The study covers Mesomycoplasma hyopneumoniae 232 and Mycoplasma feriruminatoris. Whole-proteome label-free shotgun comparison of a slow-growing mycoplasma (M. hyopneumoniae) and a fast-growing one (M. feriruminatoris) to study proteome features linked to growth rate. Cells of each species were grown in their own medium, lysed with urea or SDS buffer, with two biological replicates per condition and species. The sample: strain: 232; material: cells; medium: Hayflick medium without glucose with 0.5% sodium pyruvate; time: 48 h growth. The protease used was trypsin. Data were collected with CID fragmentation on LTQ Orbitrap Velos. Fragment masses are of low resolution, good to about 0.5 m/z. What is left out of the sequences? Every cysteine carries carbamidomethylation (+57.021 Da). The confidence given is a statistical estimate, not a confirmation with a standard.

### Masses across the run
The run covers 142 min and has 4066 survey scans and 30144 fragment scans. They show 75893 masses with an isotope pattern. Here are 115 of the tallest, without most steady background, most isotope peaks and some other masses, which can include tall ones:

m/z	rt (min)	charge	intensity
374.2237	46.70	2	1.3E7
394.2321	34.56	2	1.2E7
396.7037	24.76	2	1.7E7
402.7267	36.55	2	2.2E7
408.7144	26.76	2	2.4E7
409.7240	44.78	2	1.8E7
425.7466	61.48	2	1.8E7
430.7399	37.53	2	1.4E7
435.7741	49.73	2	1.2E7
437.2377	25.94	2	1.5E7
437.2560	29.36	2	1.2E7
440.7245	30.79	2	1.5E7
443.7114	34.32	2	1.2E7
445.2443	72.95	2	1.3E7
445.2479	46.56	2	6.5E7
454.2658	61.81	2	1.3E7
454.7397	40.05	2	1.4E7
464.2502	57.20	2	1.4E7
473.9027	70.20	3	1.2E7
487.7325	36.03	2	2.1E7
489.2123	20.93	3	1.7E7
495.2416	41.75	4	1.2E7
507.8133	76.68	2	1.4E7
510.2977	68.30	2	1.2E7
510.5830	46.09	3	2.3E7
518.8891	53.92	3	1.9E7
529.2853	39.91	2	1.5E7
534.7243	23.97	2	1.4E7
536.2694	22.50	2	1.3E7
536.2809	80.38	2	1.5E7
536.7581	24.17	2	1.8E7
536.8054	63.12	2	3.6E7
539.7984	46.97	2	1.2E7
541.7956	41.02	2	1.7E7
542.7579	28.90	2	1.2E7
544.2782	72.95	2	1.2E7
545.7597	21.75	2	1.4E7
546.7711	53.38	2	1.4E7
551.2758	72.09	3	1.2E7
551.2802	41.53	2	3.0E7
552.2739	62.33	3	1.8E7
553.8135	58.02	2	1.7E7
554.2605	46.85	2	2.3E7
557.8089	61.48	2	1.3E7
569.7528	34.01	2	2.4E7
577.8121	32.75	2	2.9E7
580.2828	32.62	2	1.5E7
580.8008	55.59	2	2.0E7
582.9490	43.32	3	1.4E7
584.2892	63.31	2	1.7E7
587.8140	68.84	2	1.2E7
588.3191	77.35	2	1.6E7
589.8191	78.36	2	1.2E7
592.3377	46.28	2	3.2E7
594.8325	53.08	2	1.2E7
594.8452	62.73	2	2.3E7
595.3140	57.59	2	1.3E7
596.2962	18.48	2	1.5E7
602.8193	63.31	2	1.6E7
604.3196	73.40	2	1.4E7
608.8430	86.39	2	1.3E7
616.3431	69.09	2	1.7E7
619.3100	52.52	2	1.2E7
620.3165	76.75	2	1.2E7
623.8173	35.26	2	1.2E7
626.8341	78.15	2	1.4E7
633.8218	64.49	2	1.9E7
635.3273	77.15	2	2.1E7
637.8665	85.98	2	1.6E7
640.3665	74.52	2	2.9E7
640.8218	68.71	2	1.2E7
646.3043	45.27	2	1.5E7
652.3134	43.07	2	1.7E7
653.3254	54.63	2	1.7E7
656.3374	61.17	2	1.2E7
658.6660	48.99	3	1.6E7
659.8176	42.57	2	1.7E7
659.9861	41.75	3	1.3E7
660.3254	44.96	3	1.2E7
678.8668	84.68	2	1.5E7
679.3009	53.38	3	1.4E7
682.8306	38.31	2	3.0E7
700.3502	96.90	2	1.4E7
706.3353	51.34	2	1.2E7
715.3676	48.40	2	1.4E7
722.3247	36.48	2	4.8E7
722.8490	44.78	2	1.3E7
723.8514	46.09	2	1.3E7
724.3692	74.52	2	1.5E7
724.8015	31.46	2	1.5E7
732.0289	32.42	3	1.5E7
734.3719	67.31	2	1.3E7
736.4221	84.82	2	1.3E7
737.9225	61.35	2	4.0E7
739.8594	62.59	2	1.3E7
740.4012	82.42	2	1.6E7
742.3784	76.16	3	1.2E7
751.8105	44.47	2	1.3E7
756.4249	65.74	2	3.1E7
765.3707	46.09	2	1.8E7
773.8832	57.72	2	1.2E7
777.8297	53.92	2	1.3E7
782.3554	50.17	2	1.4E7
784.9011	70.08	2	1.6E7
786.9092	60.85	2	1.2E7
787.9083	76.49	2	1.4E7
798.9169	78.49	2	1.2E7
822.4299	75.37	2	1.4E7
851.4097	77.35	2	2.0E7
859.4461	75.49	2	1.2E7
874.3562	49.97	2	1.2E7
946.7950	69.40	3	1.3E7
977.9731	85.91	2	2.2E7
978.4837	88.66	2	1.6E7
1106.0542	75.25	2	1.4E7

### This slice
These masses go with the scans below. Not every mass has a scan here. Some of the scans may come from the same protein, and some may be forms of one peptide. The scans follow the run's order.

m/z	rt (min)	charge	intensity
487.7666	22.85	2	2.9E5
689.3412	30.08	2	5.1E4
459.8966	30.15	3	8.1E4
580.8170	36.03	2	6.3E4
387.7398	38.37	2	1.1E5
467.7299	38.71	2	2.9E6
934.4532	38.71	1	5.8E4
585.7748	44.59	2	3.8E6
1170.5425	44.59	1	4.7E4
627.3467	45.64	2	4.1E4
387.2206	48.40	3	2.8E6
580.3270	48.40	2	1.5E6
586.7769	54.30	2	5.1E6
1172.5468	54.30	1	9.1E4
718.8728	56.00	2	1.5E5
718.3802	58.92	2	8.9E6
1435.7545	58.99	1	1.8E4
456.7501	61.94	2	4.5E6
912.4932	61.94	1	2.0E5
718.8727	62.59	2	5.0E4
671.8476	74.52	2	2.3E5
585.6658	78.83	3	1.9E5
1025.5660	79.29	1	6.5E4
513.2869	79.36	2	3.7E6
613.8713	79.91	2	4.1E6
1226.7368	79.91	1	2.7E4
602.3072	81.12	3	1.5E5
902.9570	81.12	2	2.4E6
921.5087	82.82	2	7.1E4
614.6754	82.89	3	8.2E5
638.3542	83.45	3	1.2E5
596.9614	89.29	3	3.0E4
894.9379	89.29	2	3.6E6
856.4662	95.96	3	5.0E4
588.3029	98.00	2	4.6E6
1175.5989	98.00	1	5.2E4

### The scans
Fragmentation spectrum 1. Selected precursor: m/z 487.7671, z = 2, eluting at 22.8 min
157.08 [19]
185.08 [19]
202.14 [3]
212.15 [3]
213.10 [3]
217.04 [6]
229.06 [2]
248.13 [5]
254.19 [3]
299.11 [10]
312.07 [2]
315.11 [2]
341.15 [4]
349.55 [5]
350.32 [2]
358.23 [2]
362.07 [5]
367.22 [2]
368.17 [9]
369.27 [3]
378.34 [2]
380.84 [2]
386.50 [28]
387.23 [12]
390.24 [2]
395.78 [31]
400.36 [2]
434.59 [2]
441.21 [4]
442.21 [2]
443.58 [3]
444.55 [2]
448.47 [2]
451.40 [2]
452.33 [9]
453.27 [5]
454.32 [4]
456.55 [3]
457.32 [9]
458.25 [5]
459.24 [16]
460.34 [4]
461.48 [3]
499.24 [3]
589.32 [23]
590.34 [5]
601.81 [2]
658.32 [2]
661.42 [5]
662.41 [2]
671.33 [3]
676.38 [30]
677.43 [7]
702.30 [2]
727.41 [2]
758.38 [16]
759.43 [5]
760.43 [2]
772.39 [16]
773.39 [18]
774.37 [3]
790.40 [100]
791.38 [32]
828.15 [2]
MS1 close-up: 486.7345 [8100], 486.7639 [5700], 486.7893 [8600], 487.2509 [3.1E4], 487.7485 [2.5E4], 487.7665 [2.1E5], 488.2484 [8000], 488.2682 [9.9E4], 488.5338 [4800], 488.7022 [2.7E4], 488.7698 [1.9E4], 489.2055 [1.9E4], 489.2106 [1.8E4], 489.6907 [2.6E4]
Peptide call: AINSINNTK
ID confidence: 0.99
Competing matches: -
Protein: P110 membrane protein (p110, Q600G1, Mesomycoplasma hyopneumoniae)
Assigned peaks: 157.08 = a2, 185.08 = b2, 248.13 = y2, 299.11 = b3, 358.23 = a4, 362.07 = y3, 368.17 = b4-H2O, 395.78 = y7++, 452.33 = y8++, 459.24 = y4-NH3, 460.34 = y4-NH3 M+1, 499.24 = b5, 589.32 = y5, 590.34 = y5 M+1, 658.32 = y6-H2O, 676.38 = y6, 677.43 = y6 M+1, 727.41 = b7, 772.39 = y7-H2O, 773.39 = y7-NH3, 774.37 = y7-NH3 M+1, 790.40 = y7, 791.38 = y7 M+1

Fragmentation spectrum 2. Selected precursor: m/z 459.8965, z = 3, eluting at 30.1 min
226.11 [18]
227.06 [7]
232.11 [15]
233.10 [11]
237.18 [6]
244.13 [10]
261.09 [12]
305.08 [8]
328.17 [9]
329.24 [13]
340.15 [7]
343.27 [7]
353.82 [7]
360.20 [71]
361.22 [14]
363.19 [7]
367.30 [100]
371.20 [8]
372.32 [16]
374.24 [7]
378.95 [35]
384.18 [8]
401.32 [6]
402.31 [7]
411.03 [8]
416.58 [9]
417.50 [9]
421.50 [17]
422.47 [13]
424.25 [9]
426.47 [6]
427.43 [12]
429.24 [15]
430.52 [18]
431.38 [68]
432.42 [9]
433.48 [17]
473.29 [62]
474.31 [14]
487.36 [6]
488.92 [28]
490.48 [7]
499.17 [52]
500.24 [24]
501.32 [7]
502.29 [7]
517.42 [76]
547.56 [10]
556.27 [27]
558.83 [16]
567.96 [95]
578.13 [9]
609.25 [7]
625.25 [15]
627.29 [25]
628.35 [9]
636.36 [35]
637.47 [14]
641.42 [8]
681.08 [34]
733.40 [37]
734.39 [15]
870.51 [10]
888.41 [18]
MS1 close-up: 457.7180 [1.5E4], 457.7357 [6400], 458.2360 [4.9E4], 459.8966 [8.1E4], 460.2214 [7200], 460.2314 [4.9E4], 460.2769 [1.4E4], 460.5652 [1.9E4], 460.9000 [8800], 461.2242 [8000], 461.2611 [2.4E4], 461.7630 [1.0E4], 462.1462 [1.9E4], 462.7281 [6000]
Peptide call: QDTGDKPYLQGR
ID confidence: 0.99
Competing matches: -
Protein: P110 membrane protein (p110, Q600G1, Mesomycoplasma hyopneumoniae)
Assigned peaks: 226.11 = b2-H2O, 232.11 = y2, 237.18 = y4++, 244.13 = b2, 343.27 = y3-NH3, 360.20 = y3, 361.22 = y3 M+1, 367.30 = y6++, 374.24 = a4, 378.95 = y10+++, 384.18 = b4-H2O, 402.31 = b4, 417.50 = y11+++, 431.38 = y7++, 473.29 = y4, 474.31 = y4 M+1, 488.92 = y8++, 499.17 = b5-H2O, 517.42 = y9++, 567.96 = y10++, 625.25 = y11++, 627.29 = b6-H2O, 628.35 = b6-H2O M+1, 636.36 = y5, 637.47 = y5 M+1, 733.40 = y6, 734.39 = y6 M+1

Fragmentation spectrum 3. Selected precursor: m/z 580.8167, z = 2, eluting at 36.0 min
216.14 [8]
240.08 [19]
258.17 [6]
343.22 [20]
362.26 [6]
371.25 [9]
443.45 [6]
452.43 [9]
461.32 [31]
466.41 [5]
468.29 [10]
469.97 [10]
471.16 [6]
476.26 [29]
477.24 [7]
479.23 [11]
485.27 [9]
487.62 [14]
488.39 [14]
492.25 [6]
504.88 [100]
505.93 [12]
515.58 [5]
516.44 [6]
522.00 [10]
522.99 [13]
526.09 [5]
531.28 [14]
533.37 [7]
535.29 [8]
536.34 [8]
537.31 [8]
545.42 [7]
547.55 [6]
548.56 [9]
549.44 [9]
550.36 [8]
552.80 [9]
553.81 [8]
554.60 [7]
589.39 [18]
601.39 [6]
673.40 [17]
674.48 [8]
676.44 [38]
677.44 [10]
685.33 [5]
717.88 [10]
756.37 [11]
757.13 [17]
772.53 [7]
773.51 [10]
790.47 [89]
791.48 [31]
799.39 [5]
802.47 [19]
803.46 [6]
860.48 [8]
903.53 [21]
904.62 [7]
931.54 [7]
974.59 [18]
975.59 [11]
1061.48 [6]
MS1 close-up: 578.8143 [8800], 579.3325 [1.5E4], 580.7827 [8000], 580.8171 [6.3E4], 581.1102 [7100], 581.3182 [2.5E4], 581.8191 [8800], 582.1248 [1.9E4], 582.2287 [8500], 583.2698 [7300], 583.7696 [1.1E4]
Compared with scan 1, the neutral mass is about 186.10 Da heavier. Recurring here: that scan's y3, y5, y6, y7 and y8++. Moved by the same mass: that scan's b2 to 371.25 (b4 here), b3 to 485.27 (b5 here), b5 to 685.33 (b7 here).
Peptide call: VSAINSINNTK
ID confidence: 0.99
Competing matches: -
Protein: P110 membrane protein (p110, Q600G1, Mesomycoplasma hyopneumoniae)
Assigned peaks: 258.17 = b3, 343.22 = a4, 362.26 = y3, 371.25 = b4, 452.43 = y8++, 468.29 = b5-NH3, 476.26 = y4, 477.24 = y4 M+1, 485.27 = b5, 531.28 = y10++, 589.39 = y5, 676.44 = y6, 677.44 = y6 M+1, 685.33 = b7, 772.53 = y7-H2O, 790.47 = y7, 791.48 = y7 M+1, 799.39 = b8, 903.53 = y8, 904.62 = y8 M+1, 974.59 = y9, 975.59 = y9 M+1, 1061.48 = y10

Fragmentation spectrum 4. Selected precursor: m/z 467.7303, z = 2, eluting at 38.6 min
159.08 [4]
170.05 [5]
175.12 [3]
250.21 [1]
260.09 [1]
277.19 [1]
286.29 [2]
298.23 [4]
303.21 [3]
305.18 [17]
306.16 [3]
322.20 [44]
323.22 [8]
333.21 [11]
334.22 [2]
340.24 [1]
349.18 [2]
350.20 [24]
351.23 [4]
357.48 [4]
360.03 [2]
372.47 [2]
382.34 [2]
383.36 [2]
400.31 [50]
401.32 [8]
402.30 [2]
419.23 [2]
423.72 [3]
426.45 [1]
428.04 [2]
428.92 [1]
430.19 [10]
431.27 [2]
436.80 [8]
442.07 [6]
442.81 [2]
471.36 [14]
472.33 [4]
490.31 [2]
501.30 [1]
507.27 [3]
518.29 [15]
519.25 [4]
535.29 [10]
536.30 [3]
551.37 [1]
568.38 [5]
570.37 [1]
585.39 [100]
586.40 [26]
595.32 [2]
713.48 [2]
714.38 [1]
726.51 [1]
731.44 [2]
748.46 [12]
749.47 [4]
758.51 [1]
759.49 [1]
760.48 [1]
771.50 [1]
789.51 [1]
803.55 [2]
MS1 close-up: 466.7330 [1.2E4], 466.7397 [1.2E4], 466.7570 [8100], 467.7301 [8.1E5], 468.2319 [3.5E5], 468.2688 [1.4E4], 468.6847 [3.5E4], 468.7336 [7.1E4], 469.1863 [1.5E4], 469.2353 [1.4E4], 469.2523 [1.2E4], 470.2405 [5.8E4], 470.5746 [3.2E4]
Peptide call: WYNAPQR
ID confidence: 0.99
Competing matches: -
Protein: P110 membrane protein (p110, Q600G1, Mesomycoplasma hyopneumoniae)
Assigned peaks: 175.12 = y1, 303.21 = y2, 322.20 = a2, 333.21 = b2-NH3, 350.20 = b2, 351.23 = b2 M+1, 400.31 = y3, 401.32 = y3 M+1, 471.36 = y4, 472.33 = y4 M+1, 507.27 = a4, 518.29 = b4-NH3, 519.25 = b4-NH3 M+1, 535.29 = b4, 536.30 = b4 M+1, 568.38 = y5-NH3, 585.39 = y5, 586.40 = y5 M+1, 731.44 = y6-NH3, 748.46 = y6, 749.47 = y6 M+1

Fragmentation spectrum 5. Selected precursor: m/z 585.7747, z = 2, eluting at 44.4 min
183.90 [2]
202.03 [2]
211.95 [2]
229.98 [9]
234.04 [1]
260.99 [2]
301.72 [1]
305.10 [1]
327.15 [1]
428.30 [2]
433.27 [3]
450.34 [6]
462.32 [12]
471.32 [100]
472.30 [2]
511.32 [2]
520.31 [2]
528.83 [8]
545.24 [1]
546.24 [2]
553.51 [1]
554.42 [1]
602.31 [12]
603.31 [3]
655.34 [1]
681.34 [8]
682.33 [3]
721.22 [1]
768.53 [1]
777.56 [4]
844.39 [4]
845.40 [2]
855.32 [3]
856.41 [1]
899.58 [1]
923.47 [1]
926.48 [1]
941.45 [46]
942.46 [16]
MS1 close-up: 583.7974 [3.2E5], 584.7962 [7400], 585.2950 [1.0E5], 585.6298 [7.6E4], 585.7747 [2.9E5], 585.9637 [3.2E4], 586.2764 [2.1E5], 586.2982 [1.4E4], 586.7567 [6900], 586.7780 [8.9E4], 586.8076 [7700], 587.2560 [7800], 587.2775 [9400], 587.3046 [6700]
Peptide call: NDPYTFQASK
ID confidence: 0.99
Competing matches: -
Protein: P110 membrane protein (p110, Q600G1, Mesomycoplasma hyopneumoniae)
Assigned peaks: 202.03 = a2, 229.98 = b2, 433.27 = y4, 462.32 = y8-H2O++ or a4, 471.32 = y8++, 528.83 = y9++, 681.34 = y6, 682.33 = y6 M+1, 844.39 = y7, 845.40 = y7 M+1, 941.45 = y8, 942.46 = y8 M+1

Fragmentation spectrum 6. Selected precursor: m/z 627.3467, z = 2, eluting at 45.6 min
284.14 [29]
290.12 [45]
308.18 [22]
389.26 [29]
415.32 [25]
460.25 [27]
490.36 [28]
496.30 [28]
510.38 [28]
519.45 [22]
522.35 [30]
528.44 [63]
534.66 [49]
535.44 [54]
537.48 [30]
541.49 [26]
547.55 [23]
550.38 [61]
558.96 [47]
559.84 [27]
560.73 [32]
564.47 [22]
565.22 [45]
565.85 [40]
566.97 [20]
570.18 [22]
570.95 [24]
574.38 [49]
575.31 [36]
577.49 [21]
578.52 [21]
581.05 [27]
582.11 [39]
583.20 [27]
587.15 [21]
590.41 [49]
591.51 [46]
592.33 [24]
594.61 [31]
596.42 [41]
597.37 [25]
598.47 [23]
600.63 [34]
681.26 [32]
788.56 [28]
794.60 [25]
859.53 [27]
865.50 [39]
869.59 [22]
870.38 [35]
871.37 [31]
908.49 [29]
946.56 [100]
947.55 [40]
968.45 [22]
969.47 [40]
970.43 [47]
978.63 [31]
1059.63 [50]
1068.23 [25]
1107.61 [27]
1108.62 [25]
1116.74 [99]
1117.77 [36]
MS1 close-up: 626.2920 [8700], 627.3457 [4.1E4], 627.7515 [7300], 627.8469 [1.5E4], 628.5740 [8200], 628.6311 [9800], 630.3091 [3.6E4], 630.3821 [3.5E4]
Peptide call: HGISATNIALEK
ID confidence: 0.99
Competing matches: -
Protein: P110 membrane protein (p110, Q600G1, Mesomycoplasma hyopneumoniae)
Assigned peaks: 290.12 = b3-H2O, 308.18 = b3, 389.26 = y3, 460.25 = y4, 558.96 = y11++, 681.26 = b7, 788.56 = y7, 794.60 = b8, 859.53 = y8, 865.50 = b9, 946.56 = y9, 947.55 = y9 M+1, 978.63 = b10, 1059.63 = y10, 1107.61 = b11, 1116.74 = y11, 1117.77 = y11 M+1

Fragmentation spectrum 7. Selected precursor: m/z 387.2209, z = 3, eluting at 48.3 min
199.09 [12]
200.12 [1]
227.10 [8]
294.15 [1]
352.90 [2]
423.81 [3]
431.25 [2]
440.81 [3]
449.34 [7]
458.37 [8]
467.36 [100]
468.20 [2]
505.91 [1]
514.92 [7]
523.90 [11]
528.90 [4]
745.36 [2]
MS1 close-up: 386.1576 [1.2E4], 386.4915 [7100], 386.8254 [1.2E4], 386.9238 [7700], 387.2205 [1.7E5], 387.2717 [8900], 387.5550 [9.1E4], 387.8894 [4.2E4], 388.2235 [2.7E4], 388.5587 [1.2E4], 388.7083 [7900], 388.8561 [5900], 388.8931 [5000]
Peptide call: LLSTTNVHFK
ID confidence: 0.99
Competing matches: -
Protein: P110 membrane protein (p110, Q600G1, Mesomycoplasma hyopneumoniae)
Assigned peaks: 199.09 = a2, 227.10 = b2, 294.15 = y2, 423.81 = y7++, 431.25 = y3, 458.37 = y8-H2O++, 467.36 = y8++, 514.92 = y9-H2O++, 523.90 = y9++, 745.36 = y6

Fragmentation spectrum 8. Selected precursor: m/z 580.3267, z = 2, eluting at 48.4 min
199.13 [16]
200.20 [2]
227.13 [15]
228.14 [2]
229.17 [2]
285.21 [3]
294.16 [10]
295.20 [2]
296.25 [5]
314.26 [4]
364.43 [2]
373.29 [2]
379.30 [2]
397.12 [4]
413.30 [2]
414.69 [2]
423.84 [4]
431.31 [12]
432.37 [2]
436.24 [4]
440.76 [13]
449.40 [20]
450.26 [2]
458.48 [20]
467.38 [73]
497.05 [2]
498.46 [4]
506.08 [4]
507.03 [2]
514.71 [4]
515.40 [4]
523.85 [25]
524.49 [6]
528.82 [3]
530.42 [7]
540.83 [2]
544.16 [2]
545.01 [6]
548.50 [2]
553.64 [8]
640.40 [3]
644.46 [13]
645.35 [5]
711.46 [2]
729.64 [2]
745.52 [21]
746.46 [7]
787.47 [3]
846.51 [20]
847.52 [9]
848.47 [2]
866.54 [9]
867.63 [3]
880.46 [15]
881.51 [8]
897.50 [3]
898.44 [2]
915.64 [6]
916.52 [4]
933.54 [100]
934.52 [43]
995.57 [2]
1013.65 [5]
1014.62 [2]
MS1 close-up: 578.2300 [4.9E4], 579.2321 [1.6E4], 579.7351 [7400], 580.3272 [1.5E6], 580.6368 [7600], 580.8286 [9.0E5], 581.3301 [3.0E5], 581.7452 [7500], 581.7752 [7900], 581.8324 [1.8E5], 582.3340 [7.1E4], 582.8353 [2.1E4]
Same neutral mass as scan 7, at another charge and at about the same time. Shared peaks include that scan's b2, y2, y3, y6, y7++, y8++ and y9++.
Peptide call: LLSTTNVHFK
ID confidence: 0.99
Competing matches: -
Protein: P110 membrane protein (p110, Q600G1, Mesomycoplasma hyopneumoniae)
Assigned peaks: 199.13 = a2, 227.13 = b2, 294.16 = y2, 296.25 = b3-H2O, 314.26 = b3, 373.29 = y6++, 413.30 = y3-H2O, 423.84 = y7++, 431.31 = y3, 432.37 = y3 M+1, 458.48 = y8-H2O++, 467.38 = y8++, 523.85 = y9++, 530.42 = y4, 644.46 = y5, 645.35 = y5 M+1, 711.46 = b7-H2O, 745.52 = y6, 746.46 = y6 M+1, 846.51 = y7, 847.52 = y7 M+1, 866.54 = b8, 867.63 = b8 M+1, 933.54 = y8, 934.52 = y8 M+1, 995.57 = b9-H2O, 1013.65 = b9, 1014.62 = b9 M+1

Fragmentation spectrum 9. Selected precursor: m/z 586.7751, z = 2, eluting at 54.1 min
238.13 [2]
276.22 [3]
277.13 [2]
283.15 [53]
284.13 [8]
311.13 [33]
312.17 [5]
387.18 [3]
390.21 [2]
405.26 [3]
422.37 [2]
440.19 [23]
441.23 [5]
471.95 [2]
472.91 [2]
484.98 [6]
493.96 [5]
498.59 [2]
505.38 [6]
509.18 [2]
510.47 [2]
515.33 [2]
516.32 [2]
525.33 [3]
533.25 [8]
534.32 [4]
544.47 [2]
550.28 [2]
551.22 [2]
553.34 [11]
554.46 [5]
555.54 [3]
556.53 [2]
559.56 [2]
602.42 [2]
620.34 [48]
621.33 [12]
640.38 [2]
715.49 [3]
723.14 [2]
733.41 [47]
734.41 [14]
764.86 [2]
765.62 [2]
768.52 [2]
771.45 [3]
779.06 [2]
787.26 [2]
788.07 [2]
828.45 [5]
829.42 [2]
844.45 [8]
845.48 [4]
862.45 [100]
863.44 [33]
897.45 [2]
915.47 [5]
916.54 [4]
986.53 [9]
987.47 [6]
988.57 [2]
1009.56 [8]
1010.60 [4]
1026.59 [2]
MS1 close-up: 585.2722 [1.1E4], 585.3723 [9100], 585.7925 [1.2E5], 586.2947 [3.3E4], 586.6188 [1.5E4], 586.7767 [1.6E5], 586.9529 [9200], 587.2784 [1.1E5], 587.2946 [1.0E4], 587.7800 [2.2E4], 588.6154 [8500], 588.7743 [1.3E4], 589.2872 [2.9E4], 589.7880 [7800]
Peptide call: YFELSQEEK
ID confidence: 0.99
Competing matches: -
Protein: P110 membrane protein (p110, Q600G1, Mesomycoplasma hyopneumoniae)
Assigned peaks: 276.22 = y2, 283.15 = a2, 311.13 = b2, 387.18 = y3-H2O, 405.26 = y3, 440.19 = b3, 441.23 = b3 M+1, 505.38 = y8++, 525.33 = a4, 533.25 = y4, 553.34 = b4, 554.46 = b4 M+1, 620.34 = y5, 621.33 = y5 M+1, 640.38 = b5, 715.49 = y6-H2O, 733.41 = y6, 734.41 = y6 M+1, 844.45 = y7-H2O, 862.45 = y7, 863.44 = y7 M+1, 897.45 = b7, 1009.56 = y8, 1010.60 = y8 M+1, 1026.59 = b8

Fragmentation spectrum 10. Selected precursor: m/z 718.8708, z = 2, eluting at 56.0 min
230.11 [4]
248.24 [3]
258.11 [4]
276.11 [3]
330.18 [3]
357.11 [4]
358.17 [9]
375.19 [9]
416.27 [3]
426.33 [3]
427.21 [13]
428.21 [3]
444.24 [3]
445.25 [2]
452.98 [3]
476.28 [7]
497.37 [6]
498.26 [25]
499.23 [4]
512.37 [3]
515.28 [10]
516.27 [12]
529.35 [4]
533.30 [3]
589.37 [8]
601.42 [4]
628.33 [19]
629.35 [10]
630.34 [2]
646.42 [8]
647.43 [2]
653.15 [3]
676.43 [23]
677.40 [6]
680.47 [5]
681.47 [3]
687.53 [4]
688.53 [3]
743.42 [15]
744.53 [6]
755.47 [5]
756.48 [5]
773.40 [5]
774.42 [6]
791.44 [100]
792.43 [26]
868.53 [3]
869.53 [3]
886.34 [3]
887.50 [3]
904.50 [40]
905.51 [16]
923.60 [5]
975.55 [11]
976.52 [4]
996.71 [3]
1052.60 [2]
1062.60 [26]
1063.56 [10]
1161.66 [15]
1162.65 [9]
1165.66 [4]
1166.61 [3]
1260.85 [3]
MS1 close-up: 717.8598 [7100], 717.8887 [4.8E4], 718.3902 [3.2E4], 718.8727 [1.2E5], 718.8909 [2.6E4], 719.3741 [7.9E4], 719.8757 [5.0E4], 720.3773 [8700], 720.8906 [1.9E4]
Relative to scan 3, the neutral mass is about 276.11 Da heavier. Shared peaks include scan 3's y4, y5 and y6.
Peptide call: QFVSAIN[+0.9840]SINNTK
ID confidence: 0.98
Competing matches: -
Protein: P110 membrane protein (p110, Q600G1, Mesomycoplasma hyopneumoniae)
Assigned peaks: 230.11 = y2-H2O, 258.11 = b2-H2O, 276.11 = b2, 358.17 = b3-NH3, 375.19 = b3, 444.24 = b4-H2O, 452.98 = y8++, 476.28 = y4, 515.28 = b5-H2O, 516.27 = b5-NH3, 533.30 = b5, 589.37 = y5, 628.33 = b6-H2O, 646.42 = b6, 647.43 = b6 M+1, 676.43 = y6, 677.40 = y6 M+1, 743.42 = b7-H2O, 773.40 = y7-H2O, 774.42 = y7-NH3, 791.44 = y7, 792.43 = y7 M+1, 887.50 = y8-NH3, 904.50 = y8, 905.51 = y8 M+1, 975.55 = y9, 976.52 = y9 M+1, 1062.60 = y10, 1063.56 = y10 M+1, 1161.66 = y11, 1162.65 = y11 M+1

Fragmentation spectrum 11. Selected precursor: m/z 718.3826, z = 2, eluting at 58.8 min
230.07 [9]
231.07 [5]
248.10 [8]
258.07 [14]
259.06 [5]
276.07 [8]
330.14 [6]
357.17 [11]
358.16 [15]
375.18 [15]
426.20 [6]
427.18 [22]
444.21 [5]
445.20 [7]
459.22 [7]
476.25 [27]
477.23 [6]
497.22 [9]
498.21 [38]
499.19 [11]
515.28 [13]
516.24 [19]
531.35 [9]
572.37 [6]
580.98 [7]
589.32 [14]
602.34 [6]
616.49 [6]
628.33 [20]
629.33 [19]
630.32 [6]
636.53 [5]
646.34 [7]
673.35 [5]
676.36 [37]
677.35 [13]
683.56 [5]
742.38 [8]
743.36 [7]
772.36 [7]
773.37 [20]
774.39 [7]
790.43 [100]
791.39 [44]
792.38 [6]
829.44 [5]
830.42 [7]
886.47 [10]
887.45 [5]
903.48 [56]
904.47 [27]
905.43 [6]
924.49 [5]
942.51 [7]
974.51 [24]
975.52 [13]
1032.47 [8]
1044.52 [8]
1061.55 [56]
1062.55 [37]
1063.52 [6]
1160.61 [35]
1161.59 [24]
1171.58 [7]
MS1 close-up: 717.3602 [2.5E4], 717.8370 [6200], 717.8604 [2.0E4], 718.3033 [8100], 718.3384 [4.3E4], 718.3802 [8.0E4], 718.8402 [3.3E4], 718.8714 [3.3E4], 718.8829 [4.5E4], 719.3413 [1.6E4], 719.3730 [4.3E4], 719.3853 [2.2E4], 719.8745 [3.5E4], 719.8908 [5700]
Against scan 10, the neutral mass is about 0.98 Da lighter. Shared peaks include scan 10's b2, b3, b6, y4, y5 and y6.
Peptide call: QFVSAINSINNTK
ID confidence: 0.99
Competing matches: -
Protein: P110 membrane protein (p110, Q600G1, Mesomycoplasma hyopneumoniae)
Assigned peaks: 230.07 = y2-H2O, 258.07 = b2-H2O, 276.07 = b2, 357.17 = b3-H2O, 358.16 = b3-NH3, 375.18 = b3, 444.21 = b4-H2O, 445.20 = b4-NH3, 459.22 = y4-NH3, 476.25 = y4, 477.23 = y4 M+1, 515.28 = b5-H2O, 516.24 = b5-NH3, 531.35 = y10++, 580.98 = y11++, 589.32 = y5, 628.33 = b6-H2O, 646.34 = b6, 676.36 = y6, 677.35 = y6 M+1, 742.38 = b7-H2O, 772.36 = y7-H2O, 773.37 = y7-NH3, 774.39 = y7-NH3 M+1, 790.43 = y7, 791.39 = y7 M+1, 829.44 = b8-H2O, 830.42 = b8-NH3, 886.47 = y8-NH3, 887.45 = y8-NH3 M+1, 903.48 = y8, 904.47 = y8 M+1, 942.51 = b9-H2O, 974.51 = y9, 975.52 = y9 M+1, 1044.52 = y10-NH3, 1061.55 = y10, 1062.55 = y10 M+1, 1160.61 = y11, 1161.59 = y11 M+1, 1171.58 = b11-NH3

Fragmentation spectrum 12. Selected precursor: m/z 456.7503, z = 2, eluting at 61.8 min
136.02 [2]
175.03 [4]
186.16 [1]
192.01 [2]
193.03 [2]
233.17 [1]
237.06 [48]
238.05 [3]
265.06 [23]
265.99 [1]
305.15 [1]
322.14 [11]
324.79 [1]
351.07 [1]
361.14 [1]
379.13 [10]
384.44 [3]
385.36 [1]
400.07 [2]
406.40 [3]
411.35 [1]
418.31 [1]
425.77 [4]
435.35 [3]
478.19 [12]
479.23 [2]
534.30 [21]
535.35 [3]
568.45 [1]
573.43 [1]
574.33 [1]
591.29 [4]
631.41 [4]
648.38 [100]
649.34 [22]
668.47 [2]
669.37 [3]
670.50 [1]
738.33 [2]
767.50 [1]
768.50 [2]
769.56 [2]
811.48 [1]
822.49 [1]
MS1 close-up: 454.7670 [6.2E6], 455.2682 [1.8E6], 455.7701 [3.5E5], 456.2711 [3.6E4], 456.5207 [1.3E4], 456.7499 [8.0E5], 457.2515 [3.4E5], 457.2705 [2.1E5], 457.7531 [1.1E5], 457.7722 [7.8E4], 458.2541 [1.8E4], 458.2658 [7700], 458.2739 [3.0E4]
Peptide call: TYNVIFR
ID confidence: 0.99
Competing matches: -
Protein: P110 membrane protein (p110, Q600G1, Mesomycoplasma hyopneumoniae)
Assigned peaks: 175.03 = y1, 237.06 = a2, 265.06 = b2, 322.14 = y2, 379.13 = b3, 406.40 = y6++, 435.35 = y3, 478.19 = b4, 479.23 = b4 M+1, 534.30 = y4, 535.35 = y4 M+1, 591.29 = b5, 631.41 = y5-NH3, 648.38 = y5, 649.34 = y5 M+1

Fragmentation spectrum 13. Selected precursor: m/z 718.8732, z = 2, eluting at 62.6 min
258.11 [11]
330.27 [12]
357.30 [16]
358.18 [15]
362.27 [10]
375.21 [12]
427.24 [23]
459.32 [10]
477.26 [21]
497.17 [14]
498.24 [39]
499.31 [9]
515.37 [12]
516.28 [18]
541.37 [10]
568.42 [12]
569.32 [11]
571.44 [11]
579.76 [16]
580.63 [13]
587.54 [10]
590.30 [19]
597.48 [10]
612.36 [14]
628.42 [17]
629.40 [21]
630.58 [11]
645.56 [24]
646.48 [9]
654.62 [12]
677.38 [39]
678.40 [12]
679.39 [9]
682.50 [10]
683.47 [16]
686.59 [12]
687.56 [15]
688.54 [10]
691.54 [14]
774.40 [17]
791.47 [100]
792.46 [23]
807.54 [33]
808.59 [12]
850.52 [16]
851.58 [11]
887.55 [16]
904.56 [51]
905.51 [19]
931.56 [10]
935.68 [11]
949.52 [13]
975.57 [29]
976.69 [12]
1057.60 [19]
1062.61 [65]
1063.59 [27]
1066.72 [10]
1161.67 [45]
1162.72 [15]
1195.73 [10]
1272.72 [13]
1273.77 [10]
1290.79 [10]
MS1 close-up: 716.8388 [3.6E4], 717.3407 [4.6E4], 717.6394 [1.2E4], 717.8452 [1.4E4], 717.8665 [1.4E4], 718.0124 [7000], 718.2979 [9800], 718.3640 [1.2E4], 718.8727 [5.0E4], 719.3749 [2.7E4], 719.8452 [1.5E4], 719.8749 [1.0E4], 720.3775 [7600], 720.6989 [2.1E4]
Same precursor as scan 10, but 7 min later. A modification may sit on another residue here, which would move the fragments between the two sites. The peaks in common include that scan's b3, y7, y8, y9, y10 and y11.
Peptide call: QFVSAINSIN[+0.9840]NTK
ID confidence: 0.95
Competing matches: QFVSAINSINN[+0.9840]TK (0.05)
The doubt is over which residue is modified.
Protein: P110 membrane protein (p110, Q600G1, Mesomycoplasma hyopneumoniae)
Assigned peaks, taking the likeliest candidate: 258.11 = b2-H2O, 357.30 = b3-H2O, 362.27 = y3, 375.21 = b3, 459.32 = y4-H2O, 477.26 = y4, 515.37 = b5-H2O, 516.28 = b5-NH3, 590.30 = y5, 628.42 = b6-H2O, 629.40 = b6-NH3, 630.58 = b6-NH3 M+1, 677.38 = y6, 678.40 = y6 M+1, 774.40 = y7-NH3, 791.47 = y7, 792.46 = y7 M+1, 887.55 = y8-NH3, 904.56 = y8, 905.51 = y8 M+1, 975.57 = y9, 976.69 = y9 M+1, 1057.60 = b10-H2O, 1062.61 = y10, 1063.59 = y10 M+1, 1161.67 = y11, 1162.72 = y11 M+1, 1272.72 = b12-H2O, 1273.77 = b12-H2O M+1, 1290.79 = b12 or y12-H2O

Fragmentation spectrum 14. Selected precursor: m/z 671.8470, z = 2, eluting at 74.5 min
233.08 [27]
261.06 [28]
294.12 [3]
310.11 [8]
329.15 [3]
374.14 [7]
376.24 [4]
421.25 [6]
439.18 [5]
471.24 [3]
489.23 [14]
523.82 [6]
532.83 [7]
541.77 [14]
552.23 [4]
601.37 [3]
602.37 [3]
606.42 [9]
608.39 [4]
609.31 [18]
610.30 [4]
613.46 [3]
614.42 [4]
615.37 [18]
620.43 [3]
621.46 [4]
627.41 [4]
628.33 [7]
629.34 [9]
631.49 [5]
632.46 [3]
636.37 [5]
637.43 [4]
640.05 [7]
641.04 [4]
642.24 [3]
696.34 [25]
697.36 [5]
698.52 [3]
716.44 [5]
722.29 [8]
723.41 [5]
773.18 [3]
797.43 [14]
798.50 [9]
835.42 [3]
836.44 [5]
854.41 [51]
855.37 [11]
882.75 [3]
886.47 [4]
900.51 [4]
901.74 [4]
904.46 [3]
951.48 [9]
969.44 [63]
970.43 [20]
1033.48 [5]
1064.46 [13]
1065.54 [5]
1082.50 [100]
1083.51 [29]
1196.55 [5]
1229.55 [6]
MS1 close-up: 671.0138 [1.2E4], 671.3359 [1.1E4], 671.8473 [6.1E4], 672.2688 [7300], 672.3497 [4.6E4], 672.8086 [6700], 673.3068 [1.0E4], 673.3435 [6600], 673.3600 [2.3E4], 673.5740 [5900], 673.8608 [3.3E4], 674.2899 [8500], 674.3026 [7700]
Peptide call: IFLDGTSGLEYK
ID confidence: 0.99
Competing matches: -
Protein: P110 membrane protein (p110, Q600G1, Mesomycoplasma hyopneumoniae)
Assigned peaks: 233.08 = a2, 261.06 = b2, 310.11 = y2, 374.14 = b3, 421.25 = y3-H2O, 439.18 = y3, 471.24 = b4-H2O, 489.23 = b4, 541.77 = y10++, 552.23 = y4, 606.42 = y11-H2O++, 609.31 = y5, 610.30 = y5 M+1, 615.37 = y11++, 629.34 = b6-H2O, 696.34 = y6, 697.36 = y6 M+1, 716.44 = b7-H2O, 797.43 = y7, 798.50 = y7 M+1, 836.44 = y8-H2O, 854.41 = y8, 855.37 = y8 M+1, 886.47 = b9-H2O, 904.46 = b9, 951.48 = y9-H2O, 969.44 = y9, 970.43 = y9 M+1, 1033.48 = b10, 1064.46 = y10-H2O, 1082.50 = y10, 1083.51 = y10 M+1, 1196.55 = b11, 1229.55 = y11

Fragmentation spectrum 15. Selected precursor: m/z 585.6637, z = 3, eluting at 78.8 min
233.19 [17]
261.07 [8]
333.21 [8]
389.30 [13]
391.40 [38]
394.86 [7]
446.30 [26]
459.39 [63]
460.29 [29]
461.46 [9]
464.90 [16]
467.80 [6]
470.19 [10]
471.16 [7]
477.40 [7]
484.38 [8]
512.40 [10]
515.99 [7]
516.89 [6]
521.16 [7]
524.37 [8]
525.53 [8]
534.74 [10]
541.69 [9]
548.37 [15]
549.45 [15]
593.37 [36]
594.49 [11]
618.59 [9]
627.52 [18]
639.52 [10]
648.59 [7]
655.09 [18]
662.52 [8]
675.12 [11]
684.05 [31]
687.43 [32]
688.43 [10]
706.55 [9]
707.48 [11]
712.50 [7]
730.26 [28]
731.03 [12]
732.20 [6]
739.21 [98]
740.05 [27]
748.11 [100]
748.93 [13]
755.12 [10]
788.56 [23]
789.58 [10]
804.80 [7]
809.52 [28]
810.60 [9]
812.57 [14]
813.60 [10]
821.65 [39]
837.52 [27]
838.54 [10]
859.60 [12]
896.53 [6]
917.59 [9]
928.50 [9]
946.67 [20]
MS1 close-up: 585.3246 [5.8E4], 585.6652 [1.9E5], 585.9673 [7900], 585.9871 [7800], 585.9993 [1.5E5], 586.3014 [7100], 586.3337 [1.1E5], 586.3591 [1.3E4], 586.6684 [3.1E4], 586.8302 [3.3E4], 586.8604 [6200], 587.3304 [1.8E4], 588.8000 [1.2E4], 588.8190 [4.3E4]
Compared with scan 6, the neutral mass is about 501.29 Da heavier. Shared peaks include scan 6's y4, y7, y8 and y9. Moved by the same mass: scan 6's b3 to 809.52 (b7 here).
Peptide call: LFQLHGISATNIALEK
ID confidence: 0.99
Competing matches: -
Protein: P110 membrane protein (p110, Q600G1, Mesomycoplasma hyopneumoniae)
Assigned peaks: 233.19 = a2, 261.07 = b2, 389.30 = y3 or b3, 394.86 = y7++, 460.29 = y4, 461.46 = y4 M+1, 484.38 = b4-H2O or b9++, 548.37 = y15+++, 627.52 = y12++, 639.52 = b12-H2O++ or b5, 648.59 = b12++, 675.12 = b13-H2O++ or y13-H2O++, 684.05 = y13++ or b13++, 687.43 = y6, 688.43 = y6 M+1, 748.11 = y14++, 788.56 = y7, 789.58 = y7 M+1, 809.52 = b7, 810.60 = b7 M+1, 821.65 = y15++, 859.60 = y8, 896.53 = b8, 946.67 = y9

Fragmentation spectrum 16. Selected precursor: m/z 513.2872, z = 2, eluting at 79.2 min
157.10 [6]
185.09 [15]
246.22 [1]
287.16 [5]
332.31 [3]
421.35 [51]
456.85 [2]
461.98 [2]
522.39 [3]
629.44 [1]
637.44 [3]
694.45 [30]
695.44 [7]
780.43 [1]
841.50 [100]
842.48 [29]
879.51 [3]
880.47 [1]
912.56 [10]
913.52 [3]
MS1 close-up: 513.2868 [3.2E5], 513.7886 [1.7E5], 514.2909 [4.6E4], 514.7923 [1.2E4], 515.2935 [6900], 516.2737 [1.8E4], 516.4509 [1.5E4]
Peptide call: LAFGDYLVK
ID confidence: 0.99
Competing matches: -
Protein: P110 membrane protein (p110, Q600G1, Mesomycoplasma hyopneumoniae)
Assigned peaks: 157.10 = a2, 185.09 = b2, 246.22 = y2, 332.31 = b3, 421.35 = y7++, 456.85 = y8++, 522.39 = y4, 637.44 = y5, 694.45 = y6, 695.44 = y6 M+1, 780.43 = b7, 841.50 = y7, 842.48 = y7 M+1, 879.51 = b8, 880.47 = b8 M+1, 912.56 = y8, 913.52 = y8 M+1

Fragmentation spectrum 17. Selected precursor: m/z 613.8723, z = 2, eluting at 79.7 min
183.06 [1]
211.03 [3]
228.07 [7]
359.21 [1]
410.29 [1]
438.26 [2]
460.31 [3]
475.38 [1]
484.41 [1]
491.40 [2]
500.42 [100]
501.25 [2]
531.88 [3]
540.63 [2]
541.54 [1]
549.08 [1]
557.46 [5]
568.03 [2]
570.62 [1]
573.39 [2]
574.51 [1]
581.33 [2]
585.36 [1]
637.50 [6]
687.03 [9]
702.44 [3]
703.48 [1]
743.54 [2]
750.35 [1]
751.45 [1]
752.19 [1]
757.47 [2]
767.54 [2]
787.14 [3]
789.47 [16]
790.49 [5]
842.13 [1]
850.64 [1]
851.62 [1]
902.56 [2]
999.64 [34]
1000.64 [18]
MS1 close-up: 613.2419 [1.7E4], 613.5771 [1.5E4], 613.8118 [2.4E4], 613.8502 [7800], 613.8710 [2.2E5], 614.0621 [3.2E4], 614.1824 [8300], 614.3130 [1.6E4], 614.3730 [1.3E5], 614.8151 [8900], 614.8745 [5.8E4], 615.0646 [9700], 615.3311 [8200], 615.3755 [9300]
Peptide call: LNPISEITIVK
ID confidence: 0.99
Competing matches: -
Protein: P110 membrane protein (p110, Q600G1, Mesomycoplasma hyopneumoniae)
Assigned peaks: 211.03 = b2-NH3, 460.31 = y4, 500.42 = y9++, 557.46 = y10++, 573.39 = y5, 702.44 = y6, 703.48 = y6 M+1, 789.47 = y7, 790.49 = y7 M+1, 999.64 = y9, 1000.64 = y9 M+1

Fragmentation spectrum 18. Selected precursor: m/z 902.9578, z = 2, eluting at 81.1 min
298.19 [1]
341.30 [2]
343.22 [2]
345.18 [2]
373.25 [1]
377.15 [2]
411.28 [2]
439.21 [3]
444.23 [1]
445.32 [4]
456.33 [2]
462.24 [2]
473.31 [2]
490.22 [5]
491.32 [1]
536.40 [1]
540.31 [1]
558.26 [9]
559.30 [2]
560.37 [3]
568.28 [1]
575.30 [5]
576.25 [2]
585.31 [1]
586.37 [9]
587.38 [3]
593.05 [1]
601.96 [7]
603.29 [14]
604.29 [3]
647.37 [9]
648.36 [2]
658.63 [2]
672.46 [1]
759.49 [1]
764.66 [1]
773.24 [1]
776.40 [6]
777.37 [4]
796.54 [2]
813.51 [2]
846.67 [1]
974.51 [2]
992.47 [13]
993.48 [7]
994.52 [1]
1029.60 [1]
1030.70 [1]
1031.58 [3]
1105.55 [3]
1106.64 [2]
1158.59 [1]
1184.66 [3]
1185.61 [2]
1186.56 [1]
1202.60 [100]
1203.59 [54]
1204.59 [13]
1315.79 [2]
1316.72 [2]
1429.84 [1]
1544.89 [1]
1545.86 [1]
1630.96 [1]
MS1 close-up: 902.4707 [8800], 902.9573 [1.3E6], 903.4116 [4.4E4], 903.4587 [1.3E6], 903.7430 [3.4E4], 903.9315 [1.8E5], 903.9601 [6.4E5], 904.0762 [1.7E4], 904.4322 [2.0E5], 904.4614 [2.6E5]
Peptide call: LFDNLPLSEESSQGLR
ID confidence: 0.99
Competing matches: -
Protein: P110 membrane protein (p110, Q600G1, Mesomycoplasma hyopneumoniae)
Assigned peaks: 345.18 = y3, 490.22 = b4, 491.32 = b4 M+1, 560.37 = y5, 575.30 = a5, 586.37 = b5-NH3, 587.38 = b5-NH3 M+1, 601.96 = y11++, 603.29 = b5, 604.29 = b5 M+1, 647.37 = y6, 648.36 = y6 M+1, 658.63 = y12++, 776.40 = y7, 777.37 = y7 M+1, 813.51 = b7, 974.51 = y9-H2O, 992.47 = y9, 993.48 = y9 M+1, 1105.55 = y10, 1106.64 = y10 M+1, 1158.59 = b10, 1184.66 = y11-H2O, 1202.60 = y11, 1203.59 = y11 M+1

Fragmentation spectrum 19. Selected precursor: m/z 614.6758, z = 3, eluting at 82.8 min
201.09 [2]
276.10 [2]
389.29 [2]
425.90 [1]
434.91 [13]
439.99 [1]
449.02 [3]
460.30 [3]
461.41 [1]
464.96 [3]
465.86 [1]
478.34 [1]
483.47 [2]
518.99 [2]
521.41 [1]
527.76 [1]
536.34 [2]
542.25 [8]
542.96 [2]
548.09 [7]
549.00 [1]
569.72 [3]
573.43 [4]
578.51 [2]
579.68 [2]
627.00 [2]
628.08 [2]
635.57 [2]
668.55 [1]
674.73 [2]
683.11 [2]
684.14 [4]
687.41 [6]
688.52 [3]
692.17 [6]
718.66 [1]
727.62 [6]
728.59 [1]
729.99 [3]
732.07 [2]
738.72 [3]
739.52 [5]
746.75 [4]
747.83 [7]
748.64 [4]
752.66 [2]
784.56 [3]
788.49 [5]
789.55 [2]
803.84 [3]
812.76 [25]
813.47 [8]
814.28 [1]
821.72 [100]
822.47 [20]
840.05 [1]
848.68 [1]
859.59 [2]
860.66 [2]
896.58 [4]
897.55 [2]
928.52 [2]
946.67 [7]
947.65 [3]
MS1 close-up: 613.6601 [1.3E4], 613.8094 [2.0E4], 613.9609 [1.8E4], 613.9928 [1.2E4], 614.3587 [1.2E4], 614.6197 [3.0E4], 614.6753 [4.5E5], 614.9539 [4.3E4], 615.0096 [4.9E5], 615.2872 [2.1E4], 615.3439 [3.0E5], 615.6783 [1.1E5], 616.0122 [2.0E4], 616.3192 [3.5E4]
Compared with scan 15, this peptide measures about 87.04 Da heavier. The peaks in common include scan 15's y4, y6, y7, y8, y9 and y15++. Shifted by that mass: that scan's b7 to 896.58 (b8 here).
Peptide call: SLFQLHGISATNIALEK
ID confidence: 0.99
Competing matches: -
Protein: P110 membrane protein (p110, Q600G1, Mesomycoplasma hyopneumoniae)
Assigned peaks: 201.09 = b2, 460.30 = y4, 461.41 = y4 M+1, 573.43 = y5, 578.51 = b11++, 635.57 = b12++, 684.14 = y13++, 687.41 = y6, 688.52 = y6 M+1, 727.62 = b14++, 788.49 = y7, 789.55 = y7 M+1, 812.76 = y15-H2O++, 821.72 = y15++, 859.59 = y8, 896.58 = b8, 897.55 = b8 M+1, 928.52 = y9-H2O, 946.67 = y9, 947.65 = y9 M+1

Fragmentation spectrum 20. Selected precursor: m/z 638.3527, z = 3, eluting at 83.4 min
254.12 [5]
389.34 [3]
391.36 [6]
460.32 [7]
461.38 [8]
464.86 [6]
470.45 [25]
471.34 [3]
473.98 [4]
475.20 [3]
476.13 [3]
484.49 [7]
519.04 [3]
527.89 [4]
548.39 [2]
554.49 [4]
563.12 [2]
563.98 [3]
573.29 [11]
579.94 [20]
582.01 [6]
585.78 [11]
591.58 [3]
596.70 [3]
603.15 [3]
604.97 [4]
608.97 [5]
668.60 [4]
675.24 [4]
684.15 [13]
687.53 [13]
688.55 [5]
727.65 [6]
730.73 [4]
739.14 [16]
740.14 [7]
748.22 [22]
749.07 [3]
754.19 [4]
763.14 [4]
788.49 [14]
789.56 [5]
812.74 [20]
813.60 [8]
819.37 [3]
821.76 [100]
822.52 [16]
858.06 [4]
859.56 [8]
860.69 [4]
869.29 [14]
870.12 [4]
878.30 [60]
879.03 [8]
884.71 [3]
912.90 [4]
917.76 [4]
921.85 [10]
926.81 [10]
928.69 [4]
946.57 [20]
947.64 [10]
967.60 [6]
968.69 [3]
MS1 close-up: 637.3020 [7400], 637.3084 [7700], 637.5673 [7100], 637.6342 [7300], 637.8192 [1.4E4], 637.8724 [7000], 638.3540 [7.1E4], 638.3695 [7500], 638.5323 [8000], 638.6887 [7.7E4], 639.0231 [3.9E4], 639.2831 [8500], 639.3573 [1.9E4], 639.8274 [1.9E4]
Compared with scan 19, the neutral mass is about 71.03 Da heavier. Recurring here: that scan's y4, y5, y6, y7, y8, y9, y13++ and y15++. Moved by the same mass, divided by the ion's charge: scan 19's b8 to 967.60 (b9 here), b14++ to 763.14 (b15++ here).
Peptide call: ASLFQLHGISATNIALEK
ID confidence: 0.99
Competing matches: -
Protein: P110 membrane protein (p110, Q600G1, Mesomycoplasma hyopneumoniae)
Assigned peaks: 389.34 = y3, 460.32 = y4, 473.98 = y9++, 484.49 = b9++, 527.89 = b10++, 573.29 = y5, 585.78 = y16+++, 684.15 = y13++, 687.53 = y6, 688.55 = y6 M+1, 739.14 = y14-H2O++, 748.22 = y14++, 763.14 = b15++, 788.49 = y7, 789.56 = y7 M+1, 821.76 = y15++, 859.56 = y8, 860.69 = y8 M+1, 878.30 = y16++, 921.85 = y17++, 946.57 = y9, 947.64 = y9 M+1, 967.60 = b9, 968.69 = b9 M+1

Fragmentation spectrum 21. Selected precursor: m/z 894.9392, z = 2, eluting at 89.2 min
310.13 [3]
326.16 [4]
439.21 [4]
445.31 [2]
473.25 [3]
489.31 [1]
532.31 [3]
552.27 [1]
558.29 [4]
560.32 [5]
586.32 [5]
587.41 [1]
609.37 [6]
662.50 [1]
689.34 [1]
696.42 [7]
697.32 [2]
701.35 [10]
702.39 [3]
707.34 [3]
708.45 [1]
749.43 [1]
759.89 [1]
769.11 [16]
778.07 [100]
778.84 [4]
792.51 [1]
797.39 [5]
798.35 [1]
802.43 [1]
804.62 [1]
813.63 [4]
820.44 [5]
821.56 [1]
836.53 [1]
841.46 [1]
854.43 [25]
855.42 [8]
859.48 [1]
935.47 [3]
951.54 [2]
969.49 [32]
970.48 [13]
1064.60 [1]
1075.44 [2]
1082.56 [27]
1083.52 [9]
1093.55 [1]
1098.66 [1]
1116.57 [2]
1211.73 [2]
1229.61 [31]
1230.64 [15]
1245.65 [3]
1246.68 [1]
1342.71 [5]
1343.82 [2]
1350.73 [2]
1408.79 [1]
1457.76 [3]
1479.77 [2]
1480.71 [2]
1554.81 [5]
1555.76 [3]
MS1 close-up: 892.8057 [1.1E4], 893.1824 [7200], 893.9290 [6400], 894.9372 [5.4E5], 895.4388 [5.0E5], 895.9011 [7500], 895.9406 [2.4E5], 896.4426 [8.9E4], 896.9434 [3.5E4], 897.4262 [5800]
Relative to scan 14, this peptide measures about 446.18 Da heavier. Shared peaks include that scan's y3, y5, y6, y7, y8, y9, y10 and y11. Moved by the same mass: that scan's b2 to 707.34 (b6 here), b3 to 820.44 (b7 here), b4 to 935.47 (b8 here), b10 to 1479.77 (b14 here).
Peptide call: YAPDIFLDGTSGLEYK
ID confidence: 0.99
Competing matches: -
Protein: P110 membrane protein (p110, Q600G1, Mesomycoplasma hyopneumoniae)
Assigned peaks: 310.13 = y2, 439.21 = y3, 532.31 = a5, 560.32 = b5, 609.37 = y5, 696.42 = y6, 697.32 = y6 M+1, 707.34 = b6, 708.45 = b6 M+1, 769.11 = y14-H2O++, 778.07 = y14++, 797.39 = y7, 798.35 = y7 M+1, 813.63 = y15++, 820.44 = b7, 821.56 = b7 M+1, 854.43 = y8, 855.42 = y8 M+1, 935.47 = b8, 969.49 = y9, 970.48 = y9 M+1, 1082.56 = y10, 1083.52 = y10 M+1, 1093.55 = b10, 1229.61 = y11, 1230.64 = y11 M+1, 1342.71 = y12, 1343.82 = y12 M+1, 1457.76 = y13, 1479.77 = b14, 1554.81 = y14, 1555.76 = y14 M+1

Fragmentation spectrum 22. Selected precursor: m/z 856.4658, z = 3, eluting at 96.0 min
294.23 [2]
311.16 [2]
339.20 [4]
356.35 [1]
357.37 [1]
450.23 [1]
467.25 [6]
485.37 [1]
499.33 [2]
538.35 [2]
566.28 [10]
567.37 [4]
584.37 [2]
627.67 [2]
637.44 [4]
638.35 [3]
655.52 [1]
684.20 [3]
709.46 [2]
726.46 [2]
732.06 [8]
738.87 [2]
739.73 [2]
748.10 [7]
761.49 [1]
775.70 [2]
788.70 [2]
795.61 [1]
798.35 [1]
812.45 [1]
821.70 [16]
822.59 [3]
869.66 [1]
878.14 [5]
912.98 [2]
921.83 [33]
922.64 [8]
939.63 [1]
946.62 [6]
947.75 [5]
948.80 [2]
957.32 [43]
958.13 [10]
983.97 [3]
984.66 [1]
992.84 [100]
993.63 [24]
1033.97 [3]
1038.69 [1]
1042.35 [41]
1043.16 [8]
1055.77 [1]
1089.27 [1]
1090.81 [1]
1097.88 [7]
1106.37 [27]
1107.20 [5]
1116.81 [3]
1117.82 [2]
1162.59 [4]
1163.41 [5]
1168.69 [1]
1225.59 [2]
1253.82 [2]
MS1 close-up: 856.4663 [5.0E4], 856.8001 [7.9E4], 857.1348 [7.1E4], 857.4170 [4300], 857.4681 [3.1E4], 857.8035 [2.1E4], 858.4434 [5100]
Against scan 20, this peptide measures about 654.34 Da heavier. The peaks in common include scan 20's y9, y13++, y14++, y15++, y16++ and y17++.
Peptide call: ENIQVAASLFQLHGISATNIALEK
ID confidence: 0.99
Competing matches: -
Protein: P110 membrane protein (p110, Q600G1, Mesomycoplasma hyopneumoniae)
Assigned peaks: 339.20 = b3-H2O, 467.25 = b4-H2O, 566.28 = b5-H2O, 637.44 = b6-H2O, 684.20 = y13++, 748.10 = y14++, 821.70 = y15++, 878.14 = y16++, 921.83 = y17++, 946.62 = y9, 947.75 = y9 M+1, 957.32 = y18++, 992.84 = y19++, 1042.35 = y20++, 1106.37 = y21++, 1116.81 = y11, 1117.82 = y11 M+1, 1162.59 = y22++

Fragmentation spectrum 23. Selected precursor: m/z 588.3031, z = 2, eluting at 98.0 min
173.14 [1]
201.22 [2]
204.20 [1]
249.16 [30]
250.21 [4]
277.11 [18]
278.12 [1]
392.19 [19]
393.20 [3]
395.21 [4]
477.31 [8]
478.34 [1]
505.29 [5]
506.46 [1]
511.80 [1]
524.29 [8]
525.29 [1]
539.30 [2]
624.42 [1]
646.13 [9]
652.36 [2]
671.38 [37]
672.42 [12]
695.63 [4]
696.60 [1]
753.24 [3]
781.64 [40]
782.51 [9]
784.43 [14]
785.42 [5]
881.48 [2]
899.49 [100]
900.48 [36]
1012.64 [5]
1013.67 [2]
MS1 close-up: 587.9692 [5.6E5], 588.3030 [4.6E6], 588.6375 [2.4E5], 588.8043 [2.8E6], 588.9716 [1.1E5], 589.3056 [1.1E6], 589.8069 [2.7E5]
Peptide call: YLDIFETFK
ID confidence: 0.99
Competing matches: -
Protein: P110 membrane protein (p110, Q600G1, Mesomycoplasma hyopneumoniae)
Assigned peaks: 249.16 = a2, 277.11 = b2, 392.19 = b3, 393.20 = b3 M+1, 395.21 = y3, 477.31 = a4, 505.29 = b4, 506.46 = b4 M+1, 524.29 = y4, 525.29 = y4 M+1, 652.36 = b5, 671.38 = y5, 672.42 = y5 M+1, 784.43 = y6, 785.42 = y6 M+1, 881.48 = y7-H2O, 899.49 = y7, 900.48 = y7 M+1, 1012.64 = y8, 1013.67 = y8 M+1

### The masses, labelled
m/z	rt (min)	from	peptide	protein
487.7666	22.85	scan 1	AINSINNTK	p110
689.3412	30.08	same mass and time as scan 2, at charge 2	QDTGDKPYLQGR	p110
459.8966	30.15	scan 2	QDTGDKPYLQGR	p110
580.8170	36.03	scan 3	VSAINSINNTK	p110
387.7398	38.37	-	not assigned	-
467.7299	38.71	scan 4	WYNAPQR	p110
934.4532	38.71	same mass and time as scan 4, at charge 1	WYNAPQR	p110
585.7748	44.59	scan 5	NDPYTFQASK	p110
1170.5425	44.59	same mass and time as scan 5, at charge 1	NDPYTFQASK	p110
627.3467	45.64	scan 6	HGISATNIALEK	p110
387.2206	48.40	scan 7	LLSTTNVHFK	p110
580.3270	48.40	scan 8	LLSTTNVHFK	p110
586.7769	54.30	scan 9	YFELSQEEK	p110
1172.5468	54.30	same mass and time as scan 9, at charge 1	YFELSQEEK	p110
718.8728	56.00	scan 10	QFVSAIN[+0.9840]SINNTK	p110
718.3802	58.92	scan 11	QFVSAINSINNTK	p110
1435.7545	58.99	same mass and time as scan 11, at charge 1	QFVSAINSINNTK	p110
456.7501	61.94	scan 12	TYNVIFR	p110
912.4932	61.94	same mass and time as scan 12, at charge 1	TYNVIFR	p110
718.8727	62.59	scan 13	QFVSAINSIN[+0.9840]NTK (site uncertain)	p110
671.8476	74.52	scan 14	IFLDGTSGLEYK	p110
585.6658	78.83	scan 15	LFQLHGISATNIALEK	p110
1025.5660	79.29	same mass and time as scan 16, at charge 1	LAFGDYLVK	p110
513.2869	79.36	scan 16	LAFGDYLVK	p110
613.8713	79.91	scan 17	LNPISEITIVK	p110
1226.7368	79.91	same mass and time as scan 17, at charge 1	LNPISEITIVK	p110
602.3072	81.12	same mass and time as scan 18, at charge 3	LFDNLPLSEESSQGLR	p110
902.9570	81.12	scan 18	LFDNLPLSEESSQGLR	p110
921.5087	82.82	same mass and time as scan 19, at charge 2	SLFQLHGISATNIALEK	p110
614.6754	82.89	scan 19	SLFQLHGISATNIALEK	p110
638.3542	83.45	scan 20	ASLFQLHGISATNIALEK	p110
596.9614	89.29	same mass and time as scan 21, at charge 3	YAPDIFLDGTSGLEYK	p110
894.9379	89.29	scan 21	YAPDIFLDGTSGLEYK	p110
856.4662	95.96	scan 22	ENIQVAASLFQLHGISATNIALEK	p110
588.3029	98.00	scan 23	YLDIFETFK	p110
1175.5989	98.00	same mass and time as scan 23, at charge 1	YLDIFETFK	p110

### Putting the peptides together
- Scans 1, 2, 3, 4, 5, 6, 7, 8, 9, 10, 11, 12, 13, 14, 15, 16, 17, 18, 19, 20, 21, 22 and 23: 20 peptides of P110 membrane protein (p110, Q600G1, Mesomycoplasma hyopneumoniae). These scans cover residues 812-820, 831-841, 985-1002, 1014-1027, 1032-1055, 1059-1099, 1107-1122, 1134-1143 and 1181-1190 of its 1410 residues.